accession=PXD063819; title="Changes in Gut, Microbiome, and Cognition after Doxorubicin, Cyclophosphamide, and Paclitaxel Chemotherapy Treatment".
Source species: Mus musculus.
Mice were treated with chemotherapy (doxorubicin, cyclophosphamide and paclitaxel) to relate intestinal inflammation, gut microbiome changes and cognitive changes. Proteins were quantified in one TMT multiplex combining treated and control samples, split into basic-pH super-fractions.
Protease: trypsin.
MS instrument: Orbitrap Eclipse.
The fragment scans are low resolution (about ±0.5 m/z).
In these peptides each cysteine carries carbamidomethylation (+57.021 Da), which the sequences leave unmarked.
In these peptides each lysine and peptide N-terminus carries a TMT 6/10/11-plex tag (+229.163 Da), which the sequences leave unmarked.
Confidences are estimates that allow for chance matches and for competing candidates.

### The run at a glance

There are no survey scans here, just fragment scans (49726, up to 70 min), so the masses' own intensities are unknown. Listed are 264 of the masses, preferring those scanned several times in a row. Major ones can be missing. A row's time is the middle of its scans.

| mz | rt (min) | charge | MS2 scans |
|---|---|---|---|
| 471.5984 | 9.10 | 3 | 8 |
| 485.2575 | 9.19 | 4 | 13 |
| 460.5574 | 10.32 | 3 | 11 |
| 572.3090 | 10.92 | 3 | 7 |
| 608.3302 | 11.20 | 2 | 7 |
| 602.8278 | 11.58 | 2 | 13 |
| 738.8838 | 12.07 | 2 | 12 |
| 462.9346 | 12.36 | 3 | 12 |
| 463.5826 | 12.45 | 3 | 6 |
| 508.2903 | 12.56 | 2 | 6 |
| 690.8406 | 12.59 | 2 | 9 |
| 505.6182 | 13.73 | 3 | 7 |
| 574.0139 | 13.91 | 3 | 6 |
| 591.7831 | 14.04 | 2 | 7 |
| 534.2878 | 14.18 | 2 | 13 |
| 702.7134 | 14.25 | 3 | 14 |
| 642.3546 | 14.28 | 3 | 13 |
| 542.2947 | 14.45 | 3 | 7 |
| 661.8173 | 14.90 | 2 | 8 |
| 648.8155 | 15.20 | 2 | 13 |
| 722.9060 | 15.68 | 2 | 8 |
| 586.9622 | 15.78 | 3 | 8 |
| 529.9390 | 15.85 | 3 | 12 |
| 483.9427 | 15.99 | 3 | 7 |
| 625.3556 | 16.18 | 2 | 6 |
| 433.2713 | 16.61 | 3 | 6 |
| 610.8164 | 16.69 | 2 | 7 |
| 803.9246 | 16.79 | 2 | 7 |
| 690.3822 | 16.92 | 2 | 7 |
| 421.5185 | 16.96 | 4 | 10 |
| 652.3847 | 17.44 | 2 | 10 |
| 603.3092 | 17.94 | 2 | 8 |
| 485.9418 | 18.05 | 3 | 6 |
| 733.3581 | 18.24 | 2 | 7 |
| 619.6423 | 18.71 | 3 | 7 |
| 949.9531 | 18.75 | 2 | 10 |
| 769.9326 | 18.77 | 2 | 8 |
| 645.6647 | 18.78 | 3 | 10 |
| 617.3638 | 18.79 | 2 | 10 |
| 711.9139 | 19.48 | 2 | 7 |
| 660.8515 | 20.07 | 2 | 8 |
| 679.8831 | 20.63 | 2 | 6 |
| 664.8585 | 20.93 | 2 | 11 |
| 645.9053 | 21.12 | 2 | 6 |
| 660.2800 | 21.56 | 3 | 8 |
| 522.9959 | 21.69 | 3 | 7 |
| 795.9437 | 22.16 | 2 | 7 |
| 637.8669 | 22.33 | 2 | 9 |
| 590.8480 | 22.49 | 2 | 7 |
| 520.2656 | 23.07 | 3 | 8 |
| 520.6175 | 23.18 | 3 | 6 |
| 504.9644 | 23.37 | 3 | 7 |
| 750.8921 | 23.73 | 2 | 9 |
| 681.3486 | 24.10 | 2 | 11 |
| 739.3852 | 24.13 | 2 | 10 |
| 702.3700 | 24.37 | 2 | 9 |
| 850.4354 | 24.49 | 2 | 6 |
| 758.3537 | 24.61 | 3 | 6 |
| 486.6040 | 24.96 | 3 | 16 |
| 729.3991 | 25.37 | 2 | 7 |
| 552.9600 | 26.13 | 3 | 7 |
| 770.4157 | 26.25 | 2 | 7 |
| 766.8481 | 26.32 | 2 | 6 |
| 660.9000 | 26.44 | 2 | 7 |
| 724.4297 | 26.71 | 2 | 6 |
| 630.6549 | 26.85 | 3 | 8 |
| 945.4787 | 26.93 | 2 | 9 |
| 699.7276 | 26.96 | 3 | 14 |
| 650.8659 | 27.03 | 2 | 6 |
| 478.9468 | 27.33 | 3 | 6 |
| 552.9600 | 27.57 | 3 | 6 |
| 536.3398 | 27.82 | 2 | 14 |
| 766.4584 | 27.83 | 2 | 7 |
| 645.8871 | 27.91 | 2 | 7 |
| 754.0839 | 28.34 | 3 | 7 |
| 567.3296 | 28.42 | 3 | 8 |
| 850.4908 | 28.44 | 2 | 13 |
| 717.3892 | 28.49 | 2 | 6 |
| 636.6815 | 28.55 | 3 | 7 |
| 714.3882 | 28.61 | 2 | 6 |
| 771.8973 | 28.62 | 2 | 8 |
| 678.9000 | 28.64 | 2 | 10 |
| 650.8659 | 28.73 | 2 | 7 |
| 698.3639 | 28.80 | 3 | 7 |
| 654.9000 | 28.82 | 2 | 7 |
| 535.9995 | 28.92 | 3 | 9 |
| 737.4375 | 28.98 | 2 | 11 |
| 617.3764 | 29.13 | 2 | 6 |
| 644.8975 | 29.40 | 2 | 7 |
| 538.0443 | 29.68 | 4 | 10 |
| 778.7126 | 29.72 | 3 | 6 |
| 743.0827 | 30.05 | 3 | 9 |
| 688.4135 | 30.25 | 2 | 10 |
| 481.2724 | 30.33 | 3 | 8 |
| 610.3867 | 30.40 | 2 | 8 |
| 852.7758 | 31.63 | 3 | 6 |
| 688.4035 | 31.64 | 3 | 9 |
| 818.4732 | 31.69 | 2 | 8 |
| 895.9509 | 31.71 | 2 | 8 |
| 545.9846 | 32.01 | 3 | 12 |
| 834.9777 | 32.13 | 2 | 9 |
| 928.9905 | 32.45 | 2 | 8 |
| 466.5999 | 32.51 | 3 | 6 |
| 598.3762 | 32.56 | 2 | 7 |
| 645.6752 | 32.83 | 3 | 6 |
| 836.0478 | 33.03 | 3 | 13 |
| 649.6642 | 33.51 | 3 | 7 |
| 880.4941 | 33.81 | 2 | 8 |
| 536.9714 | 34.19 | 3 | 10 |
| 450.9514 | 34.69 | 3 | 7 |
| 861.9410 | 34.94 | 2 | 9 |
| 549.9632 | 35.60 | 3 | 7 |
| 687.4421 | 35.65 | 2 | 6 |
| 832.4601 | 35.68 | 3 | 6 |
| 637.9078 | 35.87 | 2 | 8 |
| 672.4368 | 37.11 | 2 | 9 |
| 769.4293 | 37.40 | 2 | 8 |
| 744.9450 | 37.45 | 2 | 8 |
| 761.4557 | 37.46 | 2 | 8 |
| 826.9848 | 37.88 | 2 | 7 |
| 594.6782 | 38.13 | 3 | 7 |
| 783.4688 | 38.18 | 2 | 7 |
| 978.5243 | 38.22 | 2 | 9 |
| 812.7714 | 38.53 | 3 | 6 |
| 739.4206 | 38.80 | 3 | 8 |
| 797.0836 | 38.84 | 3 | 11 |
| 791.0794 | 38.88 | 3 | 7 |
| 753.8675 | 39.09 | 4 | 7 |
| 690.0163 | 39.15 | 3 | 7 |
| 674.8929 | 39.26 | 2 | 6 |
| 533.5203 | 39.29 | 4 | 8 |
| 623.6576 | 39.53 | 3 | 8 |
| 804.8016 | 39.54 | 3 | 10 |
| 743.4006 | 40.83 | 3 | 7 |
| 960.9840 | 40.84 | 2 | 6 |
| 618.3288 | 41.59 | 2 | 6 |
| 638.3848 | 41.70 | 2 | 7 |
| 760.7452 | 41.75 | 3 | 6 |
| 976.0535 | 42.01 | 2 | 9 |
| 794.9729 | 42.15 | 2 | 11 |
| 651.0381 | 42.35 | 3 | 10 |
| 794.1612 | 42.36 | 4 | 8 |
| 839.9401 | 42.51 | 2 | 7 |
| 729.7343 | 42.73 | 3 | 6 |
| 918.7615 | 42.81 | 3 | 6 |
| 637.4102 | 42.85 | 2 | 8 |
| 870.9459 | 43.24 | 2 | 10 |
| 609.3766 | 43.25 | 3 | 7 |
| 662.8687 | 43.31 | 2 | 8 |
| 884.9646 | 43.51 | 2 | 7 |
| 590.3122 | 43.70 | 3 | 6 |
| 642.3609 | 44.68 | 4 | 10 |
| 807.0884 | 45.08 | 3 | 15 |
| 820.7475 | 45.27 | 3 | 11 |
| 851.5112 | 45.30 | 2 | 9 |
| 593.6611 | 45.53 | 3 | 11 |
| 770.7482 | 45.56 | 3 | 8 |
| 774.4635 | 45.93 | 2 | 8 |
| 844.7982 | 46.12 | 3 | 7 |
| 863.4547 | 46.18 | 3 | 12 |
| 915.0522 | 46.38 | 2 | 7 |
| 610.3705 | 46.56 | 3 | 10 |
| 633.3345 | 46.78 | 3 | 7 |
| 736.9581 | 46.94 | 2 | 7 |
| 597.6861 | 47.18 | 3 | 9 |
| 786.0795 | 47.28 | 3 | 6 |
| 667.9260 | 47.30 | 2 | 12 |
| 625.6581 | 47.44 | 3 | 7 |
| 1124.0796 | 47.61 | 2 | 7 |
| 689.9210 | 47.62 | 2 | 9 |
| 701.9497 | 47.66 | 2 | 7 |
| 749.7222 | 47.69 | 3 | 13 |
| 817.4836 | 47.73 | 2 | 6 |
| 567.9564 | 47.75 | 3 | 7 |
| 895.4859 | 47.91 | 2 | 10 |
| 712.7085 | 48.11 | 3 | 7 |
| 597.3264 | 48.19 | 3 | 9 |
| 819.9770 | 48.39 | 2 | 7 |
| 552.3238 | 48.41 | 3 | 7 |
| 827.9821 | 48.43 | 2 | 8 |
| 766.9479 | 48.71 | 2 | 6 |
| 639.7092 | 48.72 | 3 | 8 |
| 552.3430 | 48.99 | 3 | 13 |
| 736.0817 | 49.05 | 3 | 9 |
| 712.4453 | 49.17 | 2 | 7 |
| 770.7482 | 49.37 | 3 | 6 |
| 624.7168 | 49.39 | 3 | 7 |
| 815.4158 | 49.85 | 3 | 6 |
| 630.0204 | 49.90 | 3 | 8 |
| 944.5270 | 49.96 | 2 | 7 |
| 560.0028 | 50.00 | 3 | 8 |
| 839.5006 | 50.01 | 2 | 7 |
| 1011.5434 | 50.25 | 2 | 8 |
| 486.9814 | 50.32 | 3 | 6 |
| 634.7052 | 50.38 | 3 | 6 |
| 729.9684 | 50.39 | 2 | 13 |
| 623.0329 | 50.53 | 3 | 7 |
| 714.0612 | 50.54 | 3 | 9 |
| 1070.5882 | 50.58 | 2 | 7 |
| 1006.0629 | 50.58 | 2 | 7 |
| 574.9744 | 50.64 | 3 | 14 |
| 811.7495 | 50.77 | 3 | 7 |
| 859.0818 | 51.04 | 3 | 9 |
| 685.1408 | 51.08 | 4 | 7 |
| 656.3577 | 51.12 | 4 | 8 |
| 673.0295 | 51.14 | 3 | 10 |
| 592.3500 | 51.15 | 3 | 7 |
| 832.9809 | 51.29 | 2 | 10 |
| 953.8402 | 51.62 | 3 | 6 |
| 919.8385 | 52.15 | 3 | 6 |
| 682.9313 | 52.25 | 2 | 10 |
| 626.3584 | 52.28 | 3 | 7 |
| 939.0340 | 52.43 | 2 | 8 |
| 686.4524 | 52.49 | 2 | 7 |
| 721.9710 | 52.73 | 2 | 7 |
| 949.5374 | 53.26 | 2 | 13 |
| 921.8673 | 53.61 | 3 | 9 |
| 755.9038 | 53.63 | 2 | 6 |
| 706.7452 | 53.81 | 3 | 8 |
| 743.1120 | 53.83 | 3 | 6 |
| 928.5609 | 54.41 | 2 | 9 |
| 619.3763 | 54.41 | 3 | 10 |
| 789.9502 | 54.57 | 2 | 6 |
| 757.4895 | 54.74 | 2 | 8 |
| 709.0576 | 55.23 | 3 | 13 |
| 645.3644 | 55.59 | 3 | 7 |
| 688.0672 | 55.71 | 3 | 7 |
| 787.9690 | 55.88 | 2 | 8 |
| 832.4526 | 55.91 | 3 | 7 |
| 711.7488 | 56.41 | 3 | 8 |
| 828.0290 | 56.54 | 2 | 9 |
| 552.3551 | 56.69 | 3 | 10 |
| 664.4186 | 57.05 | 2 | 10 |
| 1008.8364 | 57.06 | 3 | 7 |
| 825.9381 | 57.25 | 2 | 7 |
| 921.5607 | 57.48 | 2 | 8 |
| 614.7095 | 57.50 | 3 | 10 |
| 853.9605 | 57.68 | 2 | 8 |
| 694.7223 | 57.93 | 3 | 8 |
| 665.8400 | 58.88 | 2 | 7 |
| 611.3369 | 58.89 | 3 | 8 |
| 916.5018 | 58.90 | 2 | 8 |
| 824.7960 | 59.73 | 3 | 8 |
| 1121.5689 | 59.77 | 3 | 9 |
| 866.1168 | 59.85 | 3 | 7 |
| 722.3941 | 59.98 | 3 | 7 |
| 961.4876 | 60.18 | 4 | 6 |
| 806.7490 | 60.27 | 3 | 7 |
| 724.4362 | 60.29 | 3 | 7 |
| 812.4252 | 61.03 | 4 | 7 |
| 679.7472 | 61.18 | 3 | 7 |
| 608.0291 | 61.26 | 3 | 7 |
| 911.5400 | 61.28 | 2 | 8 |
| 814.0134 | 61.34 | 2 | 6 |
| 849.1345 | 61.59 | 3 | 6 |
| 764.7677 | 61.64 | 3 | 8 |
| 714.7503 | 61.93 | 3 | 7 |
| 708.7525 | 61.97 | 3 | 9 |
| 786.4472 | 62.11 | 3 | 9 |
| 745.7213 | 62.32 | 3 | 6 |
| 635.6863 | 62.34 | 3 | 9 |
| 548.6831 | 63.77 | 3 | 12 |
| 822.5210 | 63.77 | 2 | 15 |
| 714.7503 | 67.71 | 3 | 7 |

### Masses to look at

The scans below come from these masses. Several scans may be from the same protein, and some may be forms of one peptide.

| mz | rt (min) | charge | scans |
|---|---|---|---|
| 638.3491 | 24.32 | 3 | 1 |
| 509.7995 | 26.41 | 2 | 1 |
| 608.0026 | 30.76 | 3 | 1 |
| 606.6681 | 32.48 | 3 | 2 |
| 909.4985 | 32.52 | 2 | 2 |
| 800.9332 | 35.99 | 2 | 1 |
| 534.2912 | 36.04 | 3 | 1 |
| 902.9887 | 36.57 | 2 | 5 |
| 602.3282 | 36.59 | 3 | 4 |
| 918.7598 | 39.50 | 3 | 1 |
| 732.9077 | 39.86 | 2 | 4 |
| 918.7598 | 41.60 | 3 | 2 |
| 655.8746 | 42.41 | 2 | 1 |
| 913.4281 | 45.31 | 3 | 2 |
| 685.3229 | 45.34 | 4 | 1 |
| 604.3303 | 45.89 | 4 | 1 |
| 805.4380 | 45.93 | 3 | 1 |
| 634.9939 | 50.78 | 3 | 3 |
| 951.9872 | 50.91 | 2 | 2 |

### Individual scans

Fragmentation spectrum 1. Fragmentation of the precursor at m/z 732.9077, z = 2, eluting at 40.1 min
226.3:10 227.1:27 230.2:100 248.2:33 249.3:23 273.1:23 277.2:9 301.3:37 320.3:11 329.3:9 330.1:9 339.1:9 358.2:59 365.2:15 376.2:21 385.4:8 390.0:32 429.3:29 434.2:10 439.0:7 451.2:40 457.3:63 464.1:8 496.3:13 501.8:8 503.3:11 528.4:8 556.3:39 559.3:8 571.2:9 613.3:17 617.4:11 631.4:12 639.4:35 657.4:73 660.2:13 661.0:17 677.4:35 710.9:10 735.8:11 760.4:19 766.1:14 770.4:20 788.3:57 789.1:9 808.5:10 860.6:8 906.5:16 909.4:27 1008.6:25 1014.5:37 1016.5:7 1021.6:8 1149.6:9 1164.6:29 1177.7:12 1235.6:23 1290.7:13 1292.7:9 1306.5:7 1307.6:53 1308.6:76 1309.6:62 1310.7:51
Leading candidate: AGVVTMPEYLR
Estimated probability: 99%
Source protein: Sodium/glucose cotransporter 1 (Slc5a1, Q8C3K6)
Interpreted peaks: b5 = 657.4, b3 = 457.3, b2 = 358.2, b6 = 788.3, y3 = 451.2, b4 = 556.3, b1 = 301.3, b8 = 1014.5, b5-H2O = 639.4, y5 = 677.4, a3 = 429.3, y10 = 1164.6, y7 = 909.4, y8 = 1008.6, a1 = 273.1, b6-H2O = 770.4, a6 = 760.4, b10 = 1290.7, y3-NH3 = 434.2, y6 = 808.5, a2 or y5-H2O 2+ = 330.1, a9 = 1149.6, y5 2+ = 339.1, a4 = 528.4

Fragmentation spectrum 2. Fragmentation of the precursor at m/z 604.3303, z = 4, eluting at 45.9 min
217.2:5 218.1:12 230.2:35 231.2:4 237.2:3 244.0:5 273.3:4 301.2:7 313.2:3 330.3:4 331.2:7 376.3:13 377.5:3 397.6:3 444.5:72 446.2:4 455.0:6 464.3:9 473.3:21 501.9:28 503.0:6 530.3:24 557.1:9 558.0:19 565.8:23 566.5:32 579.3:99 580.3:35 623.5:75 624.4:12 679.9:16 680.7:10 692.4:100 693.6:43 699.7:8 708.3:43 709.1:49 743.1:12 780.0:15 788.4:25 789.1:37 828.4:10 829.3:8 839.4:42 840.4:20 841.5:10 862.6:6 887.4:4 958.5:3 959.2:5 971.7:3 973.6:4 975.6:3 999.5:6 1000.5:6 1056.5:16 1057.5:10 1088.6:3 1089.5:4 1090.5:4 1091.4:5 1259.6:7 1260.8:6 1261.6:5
Leading candidate: AYDLFCGLDQDKGPK
Estimated probability: 99%
Source protein: Sodium/glucose cotransporter 1 (Slc5a1, Q8C3K6)
Interpreted peaks: b4 = 692.4, b3 = 579.3, y7 2+ = 623.5, y4 2+ = 444.5, y9 2+ = 708.3, b5 = 839.4, b3 13C = 580.3, y5 2+ = 501.9, y10 2+ = 788.4, y3 = 530.3, y6 2+ = 565.8, y2 = 473.3, b5 13C = 840.4, b7 = 1056.5, y8 2+ = 679.9, y1 = 376.3, b2 = 464.3, b1 = 301.2, b6 = 999.5, b2-H2O = 446.2, b13 2+ = 971.7, y2 2+ = 237.2, y1 13C = 377.5

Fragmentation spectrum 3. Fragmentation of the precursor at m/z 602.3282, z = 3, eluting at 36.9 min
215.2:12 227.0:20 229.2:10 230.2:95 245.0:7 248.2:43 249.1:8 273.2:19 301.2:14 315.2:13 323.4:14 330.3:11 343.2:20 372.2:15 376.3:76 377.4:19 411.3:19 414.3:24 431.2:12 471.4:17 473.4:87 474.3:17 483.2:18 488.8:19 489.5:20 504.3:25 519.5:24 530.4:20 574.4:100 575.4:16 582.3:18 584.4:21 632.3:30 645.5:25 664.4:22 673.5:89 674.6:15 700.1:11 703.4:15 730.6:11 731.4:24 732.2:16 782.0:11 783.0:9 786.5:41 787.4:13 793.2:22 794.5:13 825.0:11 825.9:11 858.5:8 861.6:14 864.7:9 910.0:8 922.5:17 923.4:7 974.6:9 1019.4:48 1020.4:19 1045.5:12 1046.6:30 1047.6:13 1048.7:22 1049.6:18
Leading candidate: IACVLPEECQK
Estimated probability: 99%
Source protein: Sodium/glucose cotransporter 1 (Slc5a1, Q8C3K6)
Interpreted peaks: b3 = 574.4, b4 = 673.5, y1 = 376.3, y6 = 1019.4, b5 = 786.5, y2 = 504.3, b2 = 414.3, y3 = 664.4, y4 = 793.2, b1 = 343.2, y6 13C = 1020.4, y1 13C = 377.4, y5 = 922.5, b3 13C = 575.4, b4 13C = 674.6, b5 13C = 787.4, a1 = 315.2, y5 13C = 923.4

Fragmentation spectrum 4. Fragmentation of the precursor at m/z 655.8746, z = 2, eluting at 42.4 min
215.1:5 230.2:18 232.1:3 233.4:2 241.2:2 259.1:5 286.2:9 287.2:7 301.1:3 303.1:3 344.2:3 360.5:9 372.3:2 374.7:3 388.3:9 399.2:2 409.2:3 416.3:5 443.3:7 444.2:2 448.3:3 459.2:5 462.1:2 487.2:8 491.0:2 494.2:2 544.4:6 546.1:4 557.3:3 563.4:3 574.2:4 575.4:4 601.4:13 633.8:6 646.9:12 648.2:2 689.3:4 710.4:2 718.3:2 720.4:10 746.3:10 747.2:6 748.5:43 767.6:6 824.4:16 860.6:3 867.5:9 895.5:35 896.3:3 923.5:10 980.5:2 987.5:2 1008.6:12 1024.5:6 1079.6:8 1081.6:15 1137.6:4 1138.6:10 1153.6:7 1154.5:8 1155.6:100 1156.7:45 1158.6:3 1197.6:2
Leading candidate: GTVGGFFLAGR
Estimated probability: 99%
Source protein: Sodium/glucose cotransporter 1 (Slc5a1, Q8C3K6)
Interpreted peaks: b6 = 748.5, b7 = 895.5, y8 = 824.4, b5 = 601.4, b8 = 1008.6, parent-H2O 2+ = 646.9, y9 = 923.5, a6 = 720.4, b2 = 388.3, a7 = 867.5, y3-NH3 = 286.2, b3 = 487.2, b9 = 1079.6, b1 = 287.2, b4 = 544.4, y10 = 1024.5, y7 = 767.6, y4 = 416.3, y2-NH3 = 215.1, a1 = 259.1, y2 = 232.1, y3 = 303.1, b7 13C = 896.3, y5 = 563.4, y4-NH3 = 399.2, y6 = 710.4

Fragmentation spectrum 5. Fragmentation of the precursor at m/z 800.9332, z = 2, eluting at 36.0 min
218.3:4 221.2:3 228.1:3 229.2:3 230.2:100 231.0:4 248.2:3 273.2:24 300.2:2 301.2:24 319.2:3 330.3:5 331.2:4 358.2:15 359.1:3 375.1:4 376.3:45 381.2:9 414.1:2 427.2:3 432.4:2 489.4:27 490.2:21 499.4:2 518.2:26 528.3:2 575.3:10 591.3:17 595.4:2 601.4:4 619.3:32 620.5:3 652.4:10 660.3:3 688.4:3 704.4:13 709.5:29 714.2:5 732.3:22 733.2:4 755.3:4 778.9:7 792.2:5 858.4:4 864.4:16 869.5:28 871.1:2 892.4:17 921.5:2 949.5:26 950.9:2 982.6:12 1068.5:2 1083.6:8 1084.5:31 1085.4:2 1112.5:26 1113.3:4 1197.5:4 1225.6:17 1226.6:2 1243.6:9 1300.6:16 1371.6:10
Leading candidate: AGCTLCGYLK
Estimated probability: 99%
Source protein: a variant or close relative of Sodium/glucose cotransporter 1 (Slc5a1, Q8C3K6)
Interpreted peaks: y1 = 376.3, b4 = 619.3, a8 = 1084.5, y4 = 709.5, y5 = 869.5, y2 = 489.4, b7 = 949.5, b8 = 1112.5, b3 = 518.2, a1 = 273.2, b1 = 301.2, b5 = 732.3, a4 = 591.3, b6 = 892.4, b9 = 1225.6, y9 = 1300.6, a6 = 864.4, b2 = 358.2, a5 = 704.4, y6 = 982.6, y3 = 652.4, y8 = 1243.6, y7 = 1083.6, parent-H2O 2+ = 792.2, a2 = 330.3, a9 = 1197.5, b8 13C = 1113.3, b4-H2O = 601.4, b5 13C = 733.2, b2 13C = 359.1, b4 13C = 620.5, a7 = 921.5

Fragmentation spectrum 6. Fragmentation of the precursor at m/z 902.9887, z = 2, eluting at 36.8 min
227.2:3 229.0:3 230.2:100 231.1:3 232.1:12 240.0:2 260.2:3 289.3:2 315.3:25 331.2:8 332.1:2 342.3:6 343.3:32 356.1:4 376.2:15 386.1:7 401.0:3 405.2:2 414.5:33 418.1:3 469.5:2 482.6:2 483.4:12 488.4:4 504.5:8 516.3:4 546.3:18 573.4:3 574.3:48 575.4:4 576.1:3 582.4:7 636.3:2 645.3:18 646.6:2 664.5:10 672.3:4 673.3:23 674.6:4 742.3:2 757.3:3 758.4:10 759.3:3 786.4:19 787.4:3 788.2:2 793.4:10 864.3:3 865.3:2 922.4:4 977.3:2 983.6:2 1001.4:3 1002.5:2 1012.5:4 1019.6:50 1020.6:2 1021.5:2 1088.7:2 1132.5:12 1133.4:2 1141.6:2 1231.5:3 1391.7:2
The same neutral mass as scan 3, in a different charge state and at about the same time. Recurring here: scan 3's b4, b5, y1, y2, y3, y4, y5 and y6.
Leading candidate: IACVLPEECQK
Estimated probability: 99%
Source protein: Sodium/glucose cotransporter 1 (Slc5a1, Q8C3K6)
Interpreted peaks: y6 = 1019.6, b3 = 574.3, b2 = 414.5, b1 = 343.3, a1 = 315.3, b4 = 673.3, b5 = 786.4, a3 = 546.3, a4 = 645.3, y1 = 376.2, y7 = 1132.5, y4 = 793.4, a5 = 758.4, y3 = 664.5, y2 = 504.5, y5 = 922.4, b7 = 1012.5, b3 13C = 575.4, y6-H2O = 1001.4, b5 13C = 787.4, b8 = 1141.6, y9 = 1391.7, y7 13C = 1133.4, y6 13C = 1020.6

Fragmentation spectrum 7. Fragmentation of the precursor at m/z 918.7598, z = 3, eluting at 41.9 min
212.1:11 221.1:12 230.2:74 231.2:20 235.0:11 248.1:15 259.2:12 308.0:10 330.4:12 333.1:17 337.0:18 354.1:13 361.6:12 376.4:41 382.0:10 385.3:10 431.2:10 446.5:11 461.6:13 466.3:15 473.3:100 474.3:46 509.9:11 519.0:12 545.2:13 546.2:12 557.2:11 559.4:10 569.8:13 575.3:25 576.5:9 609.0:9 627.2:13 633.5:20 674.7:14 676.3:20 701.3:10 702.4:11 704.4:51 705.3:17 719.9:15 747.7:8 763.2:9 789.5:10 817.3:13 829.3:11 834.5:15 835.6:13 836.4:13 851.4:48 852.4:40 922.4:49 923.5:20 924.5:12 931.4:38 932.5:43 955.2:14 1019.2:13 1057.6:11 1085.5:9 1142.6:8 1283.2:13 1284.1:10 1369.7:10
Leading candidate: MITEFAYGTGSCM(+15.99)EPSNCPK
Estimated probability: 99%
Source protein: Sodium/glucose cotransporter 1 (Slc5a1, Q8C3K6)
Interpreted peaks: y2 = 473.3, b4 = 704.4, b6 = 922.4, b5 = 851.4, y1 = 376.4, y6 = 931.4, b3 = 575.3, y3 = 633.5, a4 = 676.3, b6 13C = 923.5, a1 = 333.1, b4 13C = 705.3, y5 = 834.5, y6 2+ = 466.3, y5-NH3 = 817.3, b11-H2O = 1369.7, b7 = 1085.5, b3 13C = 576.5, b8 = 1142.6

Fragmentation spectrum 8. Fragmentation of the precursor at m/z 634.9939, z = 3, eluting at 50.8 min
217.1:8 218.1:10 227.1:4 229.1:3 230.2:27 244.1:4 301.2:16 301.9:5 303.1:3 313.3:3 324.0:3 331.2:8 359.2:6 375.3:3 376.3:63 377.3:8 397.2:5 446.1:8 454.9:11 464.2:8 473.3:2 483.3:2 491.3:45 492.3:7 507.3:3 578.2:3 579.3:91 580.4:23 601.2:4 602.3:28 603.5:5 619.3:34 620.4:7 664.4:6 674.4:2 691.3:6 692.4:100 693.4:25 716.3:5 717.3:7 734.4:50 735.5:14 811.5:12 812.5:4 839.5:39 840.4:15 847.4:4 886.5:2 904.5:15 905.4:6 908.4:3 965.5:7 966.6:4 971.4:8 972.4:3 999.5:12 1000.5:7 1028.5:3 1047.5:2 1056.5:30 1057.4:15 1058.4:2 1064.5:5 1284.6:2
Against scan 2, this peptide measures about 511.33 Da lighter. The peaks in common include scan 2's b1, b2, b3, b4, b5, b6, b7 and y1.
Leading candidate: AYDLFCGLDQDK
Estimated probability: 99%
Source protein: Sodium/glucose cotransporter 1 (Slc5a1, Q8C3K6)
Interpreted peaks: b4 = 692.4, b3 = 579.3, y1 = 376.3, y4 = 734.4, y2 = 491.3, b5 = 839.5, y3 = 619.3, b7 = 1056.5, y3-NH3 = 602.3, b4 13C = 693.4, b3 13C = 580.4, b1 = 301.2, b7 13C = 1057.4, y6 = 904.5, b5 13C = 840.4, y4 13C = 735.5, a5 = 811.5, b6 = 999.5, a6 = 971.4, y1 13C = 377.3, b2 = 464.2, y3 13C = 620.4, y2 13C = 492.3, y4-NH3 = 717.3, b6 13C = 1000.5, y6 13C = 905.4, y1-NH3 = 359.2, y3-NH3 13C = 603.5, y7 = 1064.5, y5 = 847.4, y3-H2O = 601.2, b4-H2O = 674.4, y2-H2O = 473.3, b9 = 1284.6, y7-NH3 = 1047.5, y6-H2O = 886.5

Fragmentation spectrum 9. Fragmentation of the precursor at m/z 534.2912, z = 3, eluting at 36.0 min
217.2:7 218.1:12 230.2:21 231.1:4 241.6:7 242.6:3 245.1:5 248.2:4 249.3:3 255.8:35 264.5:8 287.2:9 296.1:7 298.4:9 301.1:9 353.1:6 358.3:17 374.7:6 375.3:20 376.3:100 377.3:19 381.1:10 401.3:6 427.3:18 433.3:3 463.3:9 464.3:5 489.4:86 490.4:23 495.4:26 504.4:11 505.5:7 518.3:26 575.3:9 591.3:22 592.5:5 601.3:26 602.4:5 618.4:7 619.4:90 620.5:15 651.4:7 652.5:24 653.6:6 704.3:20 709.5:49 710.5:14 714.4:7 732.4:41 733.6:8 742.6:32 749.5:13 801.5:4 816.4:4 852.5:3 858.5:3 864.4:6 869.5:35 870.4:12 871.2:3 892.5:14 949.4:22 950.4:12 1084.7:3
Same neutral mass as scan 5, in a different charge state and at about the same time. Shared peaks include that scan's b5, b6, b7, y1, y2, y3, y4 and y5.
Leading candidate: AGCTLCGYLK
Estimated probability: 99%
Source protein: a variant or close relative of Sodium/glucose cotransporter 1 (Slc5a1, Q8C3K6)
Interpreted peaks: y1 = 376.3, b4 = 619.4, y2 = 489.4, y4 = 709.5, b5 = 732.4, y5 = 869.5, b3 = 518.3, b4-H2O = 601.3, y3 = 652.5, y2 13C = 490.4, b7 = 949.4, a4 = 591.3, y1 13C = 377.3, b2 or y1-H2O = 358.3, b4 13C = 620.5, b6 = 892.5, y4 13C = 710.5, y5 13C = 870.4, b7 13C = 950.4, b5 13C = 733.6, b5-H2O = 714.4, y3 13C = 653.6, b4-H2O 13C = 602.4, y5-NH3 = 852.5

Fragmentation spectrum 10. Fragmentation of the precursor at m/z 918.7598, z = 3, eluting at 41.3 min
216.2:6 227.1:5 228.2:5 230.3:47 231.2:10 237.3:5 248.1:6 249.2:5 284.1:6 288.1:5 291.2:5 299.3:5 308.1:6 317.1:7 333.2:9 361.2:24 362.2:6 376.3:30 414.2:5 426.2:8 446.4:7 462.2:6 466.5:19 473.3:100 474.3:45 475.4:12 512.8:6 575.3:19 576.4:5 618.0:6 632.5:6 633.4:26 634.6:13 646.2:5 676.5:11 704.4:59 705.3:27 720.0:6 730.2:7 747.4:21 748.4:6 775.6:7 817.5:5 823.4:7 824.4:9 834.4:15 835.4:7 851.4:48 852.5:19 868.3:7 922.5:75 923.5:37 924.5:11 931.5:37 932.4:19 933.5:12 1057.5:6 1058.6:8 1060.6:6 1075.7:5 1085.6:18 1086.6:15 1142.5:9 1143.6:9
The same precursor as scan 7. The peaks in common include that scan's b7, b8, y1, y2, y3, y5, y6 and y6 2+.
Leading candidate: MITEFAYGTGSCM(+15.99)EPSNCPK
Estimated probability: 99%
Source protein: Sodium/glucose cotransporter 1 (Slc5a1, Q8C3K6)
Interpreted peaks: y2 = 473.3, b6 = 922.5, b4 = 704.4, b5 = 851.4, b6 13C = 923.5, y6 = 931.5, y1 = 376.3, b4 13C = 705.3, y3 = 633.4, b1 = 361.2, y4 = 747.4, y6 13C = 932.4, y6 2+ = 466.5, b3 = 575.3, b5 13C = 852.5, b7 = 1085.6, b7 13C = 1086.6, y5 = 834.4, y3 13C = 634.6, b8 = 1142.5, a1 = 333.2, a5 = 823.4, y4 13C = 748.4, a7 = 1057.5, y7 = 1060.6, b1 13C = 362.2, y5-NH3 = 817.5, y2 2+ = 237.3, b3 13C = 576.4

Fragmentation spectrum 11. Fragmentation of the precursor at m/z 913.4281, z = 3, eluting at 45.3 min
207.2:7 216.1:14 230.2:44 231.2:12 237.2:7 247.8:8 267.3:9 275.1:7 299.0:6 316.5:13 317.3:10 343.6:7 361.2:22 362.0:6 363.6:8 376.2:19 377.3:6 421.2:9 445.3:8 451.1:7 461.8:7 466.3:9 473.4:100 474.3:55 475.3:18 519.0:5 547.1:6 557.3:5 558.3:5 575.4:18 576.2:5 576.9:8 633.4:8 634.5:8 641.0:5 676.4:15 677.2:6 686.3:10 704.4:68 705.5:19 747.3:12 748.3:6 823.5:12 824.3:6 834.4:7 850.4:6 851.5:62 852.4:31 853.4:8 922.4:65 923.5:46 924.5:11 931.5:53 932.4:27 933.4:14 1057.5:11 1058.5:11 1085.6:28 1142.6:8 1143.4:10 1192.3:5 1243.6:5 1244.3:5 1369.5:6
Relative to scan 7, this peptide measures about 16.00 Da lighter. The peaks in common include that scan's b7, b8, y1, y2, y3, y5, y6 and y6 2+.
Leading candidate: MITEFAYGTGSCMEPSNCPK
Estimated probability: 99%
Source protein: Sodium/glucose cotransporter 1 (Slc5a1, Q8C3K6)
Interpreted peaks: y2 = 473.4, b4 = 704.4, b6 = 922.4, b5 = 851.5, y6 = 931.5, b6 13C = 923.5, b5 13C = 852.4, b7 = 1085.6, y6 13C = 932.4, b1 = 361.2, y1 = 376.2, b4 13C = 705.5, b3 = 575.4, a4 or y9 2+ = 676.4, a5 = 823.5, a7 = 1057.5, y6 2+ = 466.3, y3 = 633.4, b8 = 1142.6, y5 = 834.4, y2 2+ = 237.2, y1 13C = 377.3, b3-H2O = 557.3, b9 = 1243.6

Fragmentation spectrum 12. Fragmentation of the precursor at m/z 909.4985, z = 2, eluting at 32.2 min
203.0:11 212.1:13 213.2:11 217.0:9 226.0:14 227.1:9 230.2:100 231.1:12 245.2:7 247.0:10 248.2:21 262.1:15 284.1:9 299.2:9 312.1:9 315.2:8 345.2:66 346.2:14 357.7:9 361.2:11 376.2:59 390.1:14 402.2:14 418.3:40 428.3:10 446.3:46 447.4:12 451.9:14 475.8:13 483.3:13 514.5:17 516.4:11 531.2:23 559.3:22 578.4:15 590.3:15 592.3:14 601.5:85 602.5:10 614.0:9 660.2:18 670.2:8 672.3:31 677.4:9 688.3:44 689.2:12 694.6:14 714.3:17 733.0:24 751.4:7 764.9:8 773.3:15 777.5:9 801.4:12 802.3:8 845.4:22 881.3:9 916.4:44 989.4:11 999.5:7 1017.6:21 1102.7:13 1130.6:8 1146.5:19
Leading candidate: DTIEIDTEAPQK
Estimated probability: 99%
Source protein: Sodium/glucose cotransporter 1 (Slc5a1, Q8C3K6)
Interpreted peaks: y3 = 601.5, b1 = 345.2, y1 = 376.2, b2 = 446.3, b4 = 688.3, b6 = 916.4, a2 = 418.3, y4 = 672.3, b3 = 559.3, y7 or b7 = 1017.6, b8 = 1146.5, a4 = 660.2, a5 = 773.3, y6 2+ = 451.9, b2 13C = 447.4, y5 or b5 = 801.4, b4 13C = 689.2, b2-H2O = 428.3, y3 13C = 602.5, b4-H2O = 670.2, y8 = 1130.6

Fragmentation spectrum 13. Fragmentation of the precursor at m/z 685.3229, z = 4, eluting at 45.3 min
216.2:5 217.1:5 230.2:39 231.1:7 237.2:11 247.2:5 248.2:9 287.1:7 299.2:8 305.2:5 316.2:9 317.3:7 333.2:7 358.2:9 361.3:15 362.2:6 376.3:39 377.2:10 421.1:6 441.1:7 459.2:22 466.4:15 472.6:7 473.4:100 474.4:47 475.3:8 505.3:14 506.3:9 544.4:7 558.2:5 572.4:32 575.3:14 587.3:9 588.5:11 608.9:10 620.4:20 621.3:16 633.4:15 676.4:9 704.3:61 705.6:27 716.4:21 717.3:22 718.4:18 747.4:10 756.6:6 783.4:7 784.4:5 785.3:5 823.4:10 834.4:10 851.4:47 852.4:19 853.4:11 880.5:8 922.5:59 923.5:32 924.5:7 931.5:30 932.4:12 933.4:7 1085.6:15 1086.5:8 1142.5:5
The same neutral mass as scan 11, in a different charge state and at about the same time. Shared peaks include scan 11's b8, y1, y2, y2 2+, y3, y5, y6 and y6 2+.
Leading candidate: MITEFAYGTGSCMEPSNCPK
Estimated probability: 99%
Source protein: Sodium/glucose cotransporter 1 (Slc5a1, Q8C3K6)
Interpreted peaks: y2 = 473.4, b4 = 704.3, b6 = 922.5, b5 = 851.4, y1 = 376.3, b6 13C = 923.5, y6 = 931.5, b5 13C = 852.4, b1 = 361.3, b7 = 1085.6, y6 2+ = 466.4, y3 = 633.4, b3 = 575.3, y6 13C = 932.4, y2 2+ = 237.2, y4 = 747.4, y1 13C = 377.2, y5 = 834.4, y1-H2O = 358.2, a4 or y9 2+ = 676.4, b7 13C = 1086.5, a1 = 333.2, b8 = 1142.5

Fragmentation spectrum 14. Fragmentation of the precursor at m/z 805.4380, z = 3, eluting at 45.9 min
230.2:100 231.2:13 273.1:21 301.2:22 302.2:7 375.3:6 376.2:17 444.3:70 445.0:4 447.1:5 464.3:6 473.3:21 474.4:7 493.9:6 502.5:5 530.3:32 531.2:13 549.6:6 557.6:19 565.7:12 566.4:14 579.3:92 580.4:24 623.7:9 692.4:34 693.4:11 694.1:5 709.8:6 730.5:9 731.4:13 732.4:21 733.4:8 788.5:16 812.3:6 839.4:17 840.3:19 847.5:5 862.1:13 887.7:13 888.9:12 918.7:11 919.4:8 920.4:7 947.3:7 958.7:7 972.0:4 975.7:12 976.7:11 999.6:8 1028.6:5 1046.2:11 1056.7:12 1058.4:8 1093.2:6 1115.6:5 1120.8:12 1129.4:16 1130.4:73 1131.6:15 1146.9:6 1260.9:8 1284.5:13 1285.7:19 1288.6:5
Same neutral mass as scan 2, in a different charge state and at about the same time. The peaks in common include scan 2's b6, y1, y2, y3, y4 2+, y6 2+, y7 2+ and y10 2+.
Leading candidate: AYDLFCGLDQDKGPK
Estimated probability: 99%
Source protein: Sodium/glucose cotransporter 1 (Slc5a1, Q8C3K6)
Interpreted peaks: b3 = 579.3, y6 = 1130.4, y4 2+ = 444.3, b4 = 692.4, y3 = 530.3, b3 13C = 580.4, b1 = 301.2, a1 = 273.1, y2 = 473.3, b5 = 839.4, y1 = 376.2, y10 2+ = 788.5, y3 13C = 531.2, y11 2+ = 862.1, y4 = 887.7, b9 = 1284.5, y6 2+ = 565.7, y12 2+ = 918.7, b4 13C = 693.4, y7 2+ = 623.7, b6 = 999.6, y2 13C = 474.4, b2 = 464.3

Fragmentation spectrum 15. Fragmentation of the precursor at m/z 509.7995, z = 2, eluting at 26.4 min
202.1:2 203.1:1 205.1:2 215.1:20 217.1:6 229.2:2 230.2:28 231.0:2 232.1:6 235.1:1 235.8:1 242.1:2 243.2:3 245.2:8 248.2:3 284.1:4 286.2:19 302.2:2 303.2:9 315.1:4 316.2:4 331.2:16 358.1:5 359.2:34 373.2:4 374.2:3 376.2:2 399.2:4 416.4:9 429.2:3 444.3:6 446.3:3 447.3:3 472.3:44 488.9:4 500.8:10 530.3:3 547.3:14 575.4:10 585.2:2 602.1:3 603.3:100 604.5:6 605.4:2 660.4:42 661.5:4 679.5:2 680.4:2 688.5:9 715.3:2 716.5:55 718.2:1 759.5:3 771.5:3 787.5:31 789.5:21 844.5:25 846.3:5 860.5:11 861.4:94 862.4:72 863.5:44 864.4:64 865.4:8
Leading candidate: ELMIAGR
Estimated probability: 99%
Source protein: Sodium/glucose cotransporter 1 (Slc5a1, Q8C3K6) (or a close relative)
Interpreted peaks: b3 = 603.3, b4 = 716.5, b2 = 472.3, y6 = 660.4, b1 = 359.2, b5 = 787.5, b6 = 844.5, y2-NH3 = 215.1, y3-NH3 = 286.2, a1 = 331.2, y5 = 547.3, a3 = 575.4, parent-H2O 2+ = 500.8, y4 = 416.4, y3 = 303.2, a4 = 688.5, a2 = 444.3, y2 = 232.1, b3 13C = 604.5, y4-NH3 = 399.2, y6 13C = 661.5, a5 = 759.5, y5-NH3 = 530.3

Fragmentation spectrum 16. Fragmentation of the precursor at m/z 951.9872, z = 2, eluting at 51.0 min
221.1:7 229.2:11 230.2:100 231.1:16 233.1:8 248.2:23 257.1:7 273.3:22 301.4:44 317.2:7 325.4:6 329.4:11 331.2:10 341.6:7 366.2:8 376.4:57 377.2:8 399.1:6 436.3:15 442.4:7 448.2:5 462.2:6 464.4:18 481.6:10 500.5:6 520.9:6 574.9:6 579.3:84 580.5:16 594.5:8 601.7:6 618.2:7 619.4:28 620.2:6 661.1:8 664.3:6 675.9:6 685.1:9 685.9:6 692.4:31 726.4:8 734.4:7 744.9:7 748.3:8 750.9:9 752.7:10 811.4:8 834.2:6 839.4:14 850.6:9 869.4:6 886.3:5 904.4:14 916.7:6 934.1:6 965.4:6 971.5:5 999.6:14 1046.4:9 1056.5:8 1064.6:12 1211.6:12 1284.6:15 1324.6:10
Same neutral mass as scan 8, in a different charge state and at about the same time. Shared peaks include scan 8's b6, b7, b9, y1, y3, y4, y6 and y7.
Leading candidate: AYDLFCGLDQDK
Estimated probability: 99%
Source protein: Sodium/glucose cotransporter 1 (Slc5a1, Q8C3K6)
Interpreted peaks: b3 = 579.3, y1 = 376.4, b1 = 301.4, b4 = 692.4, y3 = 619.4, a1 = 273.3, b2 = 464.4, b3 13C = 580.5, b9 = 1284.6, a2 = 436.3, b5 = 839.4, b6 = 999.6, y6 = 904.4, y8 = 1211.6, y7 = 1064.6, y9 = 1324.6, a5 = 811.4, y1 13C = 377.2, b7 = 1056.5, y4 = 734.4, y3 13C = 620.2, a4 = 664.3, a6 = 971.5

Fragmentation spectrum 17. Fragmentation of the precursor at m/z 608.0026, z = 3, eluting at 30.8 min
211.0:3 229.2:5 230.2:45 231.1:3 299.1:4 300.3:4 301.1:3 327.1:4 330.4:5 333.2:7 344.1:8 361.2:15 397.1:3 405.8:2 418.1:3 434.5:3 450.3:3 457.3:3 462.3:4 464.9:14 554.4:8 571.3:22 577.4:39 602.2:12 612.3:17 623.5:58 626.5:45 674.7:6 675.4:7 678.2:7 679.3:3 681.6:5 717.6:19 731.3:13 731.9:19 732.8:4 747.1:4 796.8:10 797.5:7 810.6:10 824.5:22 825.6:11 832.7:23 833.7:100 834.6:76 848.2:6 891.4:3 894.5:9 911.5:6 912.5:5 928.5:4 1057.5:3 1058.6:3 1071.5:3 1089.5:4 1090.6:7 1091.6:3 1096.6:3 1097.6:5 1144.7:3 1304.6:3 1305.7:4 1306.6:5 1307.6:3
Leading candidate: MTDTSEKPLWR
Estimated probability: 99%
Source protein: Sodium/glucose cotransporter 1 (Slc5a1, Q8C3K6)
Interpreted peaks: y8 2+ = 623.5, b7 2+ = 626.5, b3 = 577.4, b10 2+ = 824.5, y4 = 571.3, y2 or b1 = 361.2, y5 2+ = 464.9, y10 2+ or b9 2+ = 731.3, parent-H2O 3+ = 602.2, b6 = 894.5, y2-NH3 = 344.1, a1 = 333.2, b4 = 678.2, b2 = 462.3, y5 = 928.5, y6 = 1057.5, b4 13C = 679.3, y3-NH3 = 457.3, y7 = 1144.7

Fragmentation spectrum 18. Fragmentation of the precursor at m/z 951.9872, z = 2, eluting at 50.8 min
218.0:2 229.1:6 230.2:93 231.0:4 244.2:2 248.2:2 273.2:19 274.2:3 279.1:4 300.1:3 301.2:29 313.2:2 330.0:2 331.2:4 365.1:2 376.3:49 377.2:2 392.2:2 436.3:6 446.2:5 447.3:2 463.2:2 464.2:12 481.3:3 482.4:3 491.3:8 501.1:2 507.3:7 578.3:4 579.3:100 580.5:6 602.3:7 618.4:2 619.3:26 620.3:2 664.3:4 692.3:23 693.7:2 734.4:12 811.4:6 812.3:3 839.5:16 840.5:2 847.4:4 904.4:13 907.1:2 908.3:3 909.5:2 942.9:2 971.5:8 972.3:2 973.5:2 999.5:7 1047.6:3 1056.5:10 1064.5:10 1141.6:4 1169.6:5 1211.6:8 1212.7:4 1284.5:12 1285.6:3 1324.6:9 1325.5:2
The same precursor as scan 16 and at about the same time. The peaks in common include that scan's b9, y1, y3, y4, y6, y7, y8 and y9.
Leading candidate: AYDLFCGLDQDK
Estimated probability: 99%
Source protein: Sodium/glucose cotransporter 1 (Slc5a1, Q8C3K6)
Interpreted peaks: b3 = 579.3, y1 = 376.3, b1 = 301.2, y3 = 619.3, b4 = 692.3, a1 = 273.2, b5 = 839.5, y6 = 904.4, b9 = 1284.5, b2 = 464.2, y4 = 734.4, y7 = 1064.5, b7 = 1056.5, y9 = 1324.6, y8 = 1211.6, y2 = 491.3, a6 = 971.5, b6 = 999.5, y3-NH3 = 602.3, a5 = 811.4, b3 13C = 580.5, a2 = 436.3, b2-H2O = 446.2, b8 = 1169.6, y5 = 847.4, a4 = 664.3, a8 = 1141.6, y8 13C = 1212.7, b9 13C = 1285.6, parent-H2O 2+ = 942.9, y3 13C = 620.3, b5 13C = 840.5, y1 13C = 377.2, y9 13C = 1325.5

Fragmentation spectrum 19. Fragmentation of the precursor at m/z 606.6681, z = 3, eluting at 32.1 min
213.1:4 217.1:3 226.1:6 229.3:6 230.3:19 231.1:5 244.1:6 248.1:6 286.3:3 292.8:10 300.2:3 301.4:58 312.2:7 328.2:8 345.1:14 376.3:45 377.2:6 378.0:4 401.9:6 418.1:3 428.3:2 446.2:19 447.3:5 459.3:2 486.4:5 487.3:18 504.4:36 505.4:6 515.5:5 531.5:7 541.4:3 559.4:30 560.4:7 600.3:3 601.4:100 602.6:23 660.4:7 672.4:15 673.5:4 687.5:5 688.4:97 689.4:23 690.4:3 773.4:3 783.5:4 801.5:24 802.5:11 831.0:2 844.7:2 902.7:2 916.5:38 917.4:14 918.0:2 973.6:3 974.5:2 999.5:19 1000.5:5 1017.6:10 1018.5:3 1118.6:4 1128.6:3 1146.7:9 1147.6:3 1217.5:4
Same neutral mass as scan 12, in a different charge state and at about the same time. Shared peaks include that scan's b2, b3, b4, b6, b8, y1, y3 and y4.
Leading candidate: DTIEIDTEAPQK
Estimated probability: 99%
Source protein: Sodium/glucose cotransporter 1 (Slc5a1, Q8C3K6)
Interpreted peaks: y3 = 601.4, b4 = 688.4, y3 2+ = 301.4, y1 = 376.3, b6 = 916.5, y2 = 504.4, b3 = 559.4, y5 or b5 = 801.5, b4 13C = 689.4, y3 13C = 602.6, b7-H2O or y7-H2O = 999.5, b2 = 446.2, y2-NH3 = 487.3, y4 = 672.4, b1 = 345.1, b6 13C = 917.4, y7 or b7 = 1017.6, b8 = 1146.7, a4 = 660.4, b3 13C = 560.4, y1 13C = 377.2, y2 13C = 505.4, b2 13C = 447.3, y2-H2O = 486.4, y4 13C = 673.5, b3-H2O = 541.4, b8-H2O = 1128.6, b8 13C = 1147.6, y6 = 902.7, b2-H2O = 428.3

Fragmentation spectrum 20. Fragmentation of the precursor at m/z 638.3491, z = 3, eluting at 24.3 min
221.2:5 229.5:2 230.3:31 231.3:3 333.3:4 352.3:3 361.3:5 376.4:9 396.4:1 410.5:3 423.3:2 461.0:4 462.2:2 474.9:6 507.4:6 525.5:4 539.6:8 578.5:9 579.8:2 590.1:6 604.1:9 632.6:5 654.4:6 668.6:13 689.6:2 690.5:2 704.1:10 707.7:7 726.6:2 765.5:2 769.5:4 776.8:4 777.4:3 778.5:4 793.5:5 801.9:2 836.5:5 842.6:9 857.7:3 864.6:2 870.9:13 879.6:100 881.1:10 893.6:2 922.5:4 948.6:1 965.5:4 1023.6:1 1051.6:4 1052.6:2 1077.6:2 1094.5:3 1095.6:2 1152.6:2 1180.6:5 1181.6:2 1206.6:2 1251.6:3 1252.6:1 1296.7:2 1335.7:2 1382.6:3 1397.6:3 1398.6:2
Leading candidate: MTKEEEEAMK
Estimated probability: 99%
Source protein: Sodium/glucose cotransporter 1 (Slc5a1, Q8C3K6)
Interpreted peaks: b7 2+ = 668.6, b8 2+ = 704.1, b6 2+ = 604.1, y1 = 376.4, y3 = 578.5, y2 = 507.4, b1 = 361.3, y5 = 836.5, a1 = 333.3, b9 2+ = 769.5, y6 = 965.5, y7 = 1094.5, y8 2+ = 726.6, b2 = 462.2, b7 = 1335.7, y7 13C = 1095.6

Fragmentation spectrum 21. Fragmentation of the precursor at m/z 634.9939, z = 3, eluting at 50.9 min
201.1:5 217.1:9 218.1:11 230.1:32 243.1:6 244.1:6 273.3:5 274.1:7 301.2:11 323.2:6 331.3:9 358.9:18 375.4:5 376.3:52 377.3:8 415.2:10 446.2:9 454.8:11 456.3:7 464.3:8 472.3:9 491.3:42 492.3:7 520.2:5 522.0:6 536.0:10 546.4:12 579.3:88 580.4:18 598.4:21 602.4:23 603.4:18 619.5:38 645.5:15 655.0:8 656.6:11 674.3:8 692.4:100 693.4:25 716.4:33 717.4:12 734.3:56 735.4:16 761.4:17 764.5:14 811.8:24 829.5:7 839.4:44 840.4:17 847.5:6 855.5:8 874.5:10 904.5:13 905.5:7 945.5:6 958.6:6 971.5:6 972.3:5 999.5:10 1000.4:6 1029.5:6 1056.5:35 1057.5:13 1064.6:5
Same precursor as scan 8 and at about the same time. Recurring here: that scan's b7, y1, y2, y3, y4, y5, y6 and y7.
Leading candidate: AYDLFCGLDQDK
Estimated probability: 99%
Source protein: Sodium/glucose cotransporter 1 (Slc5a1, Q8C3K6)
Interpreted peaks: b4 = 692.4, b3 = 579.3, y4 = 734.3, y1 = 376.3, b5 = 839.4, y2 = 491.3, y3 = 619.5, b7 = 1056.5, y4-H2O = 716.4, b4 13C = 693.4, y3-NH3 = 602.4, b3 13C = 580.4, b5 13C = 840.4, y4 13C = 735.4, b11 2+ = 764.5, b7 13C = 1057.5, y6 = 904.5, b1 = 301.2, b6 = 999.5, b2-H2O = 446.2, b2 = 464.3, b4-H2O = 674.3, y1 13C = 377.3, y2 13C = 492.3, y5-H2O = 829.5, y6 13C = 905.5, b6 13C = 1000.4, y5 = 847.5, a1 = 273.3, y7 = 1064.6

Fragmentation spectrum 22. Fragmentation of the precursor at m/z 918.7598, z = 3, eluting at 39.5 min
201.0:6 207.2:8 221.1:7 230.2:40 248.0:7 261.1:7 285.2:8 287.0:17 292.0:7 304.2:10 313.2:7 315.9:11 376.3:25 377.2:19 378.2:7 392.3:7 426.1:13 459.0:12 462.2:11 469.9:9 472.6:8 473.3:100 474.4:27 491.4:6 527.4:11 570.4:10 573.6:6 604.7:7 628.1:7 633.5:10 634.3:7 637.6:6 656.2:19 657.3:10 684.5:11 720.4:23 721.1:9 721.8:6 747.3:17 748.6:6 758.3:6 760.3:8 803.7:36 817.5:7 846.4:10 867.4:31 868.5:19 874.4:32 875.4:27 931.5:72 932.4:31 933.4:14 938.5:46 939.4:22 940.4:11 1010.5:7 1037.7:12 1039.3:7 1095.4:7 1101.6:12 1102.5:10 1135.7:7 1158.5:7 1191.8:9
The same precursor as scan 7, but 2 min earlier. A modification may sit on another residue here, which would move the fragments between the two sites. The peaks in common include that scan's y1, y2, y3 and y6.
Leading candidate: M(+15.99)ITEFAYGTGSCMEPSNCPK
Estimated probability: 99%
Source protein: Sodium/glucose cotransporter 1 (Slc5a1, Q8C3K6)
Interpreted peaks: y2 = 473.3, y6 = 931.5, b6 = 938.5, y6 13C = 932.4, b5 = 867.4, y2 13C = 474.4, y1 = 376.3, b4 = 720.4, b6 13C = 939.4, b5 13C = 868.5, y4 = 747.3, b7 = 1101.6, a2 = 462.2, y3 = 633.5, b7 13C = 1102.5, b6 2+ = 469.9, y5-NH3 = 817.5, b8 = 1158.5, y11 2+ = 748.6

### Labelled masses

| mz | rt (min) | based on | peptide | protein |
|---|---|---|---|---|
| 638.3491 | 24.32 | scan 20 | MTKEEEEAMK | Slc5a1 |
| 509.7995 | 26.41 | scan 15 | ELMIAGR | Slc5a1 (or a close relative) |
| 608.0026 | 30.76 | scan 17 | MTDTSEKPLWR | Slc5a1 |
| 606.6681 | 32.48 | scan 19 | DTIEIDTEAPQK | Slc5a1 |
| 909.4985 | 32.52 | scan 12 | DTIEIDTEAPQK | Slc5a1 |
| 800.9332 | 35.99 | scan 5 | AGCTLCGYLK | a variant or close relative of Slc5a1 |
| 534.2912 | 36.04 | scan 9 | AGCTLCGYLK | a variant or close relative of Slc5a1 |
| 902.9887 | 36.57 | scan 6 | IACVLPEECQK | Slc5a1 |
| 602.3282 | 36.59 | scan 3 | IACVLPEECQK | Slc5a1 |
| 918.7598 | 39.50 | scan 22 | M(+15.99)ITEFAYGTGSCMEPSNCPK | Slc5a1 |
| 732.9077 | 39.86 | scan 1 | AGVVTMPEYLR | Slc5a1 |
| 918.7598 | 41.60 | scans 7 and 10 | MITEFAYGTGSCM(+15.99)EPSNCPK | Slc5a1 |
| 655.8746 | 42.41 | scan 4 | GTVGGFFLAGR | Slc5a1 |
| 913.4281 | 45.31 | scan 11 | MITEFAYGTGSCMEPSNCPK | Slc5a1 |
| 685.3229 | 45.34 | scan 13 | MITEFAYGTGSCMEPSNCPK | Slc5a1 |
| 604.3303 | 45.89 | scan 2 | AYDLFCGLDQDKGPK | Slc5a1 |
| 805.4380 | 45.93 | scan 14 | AYDLFCGLDQDKGPK | Slc5a1 |
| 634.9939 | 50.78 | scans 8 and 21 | AYDLFCGLDQDK | Slc5a1 |
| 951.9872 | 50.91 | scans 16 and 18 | AYDLFCGLDQDK | Slc5a1 |

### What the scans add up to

- Scans 1, 2, 3, 4, 5, 6, 7, 8, 9, 10, 11, 12, 13, 14, 15, 16, 17, 18, 19, 20, 21 and 22: 11 peptides of Sodium/glucose cotransporter 1 (Slc5a1, Q8C3K6) or of its close relatives.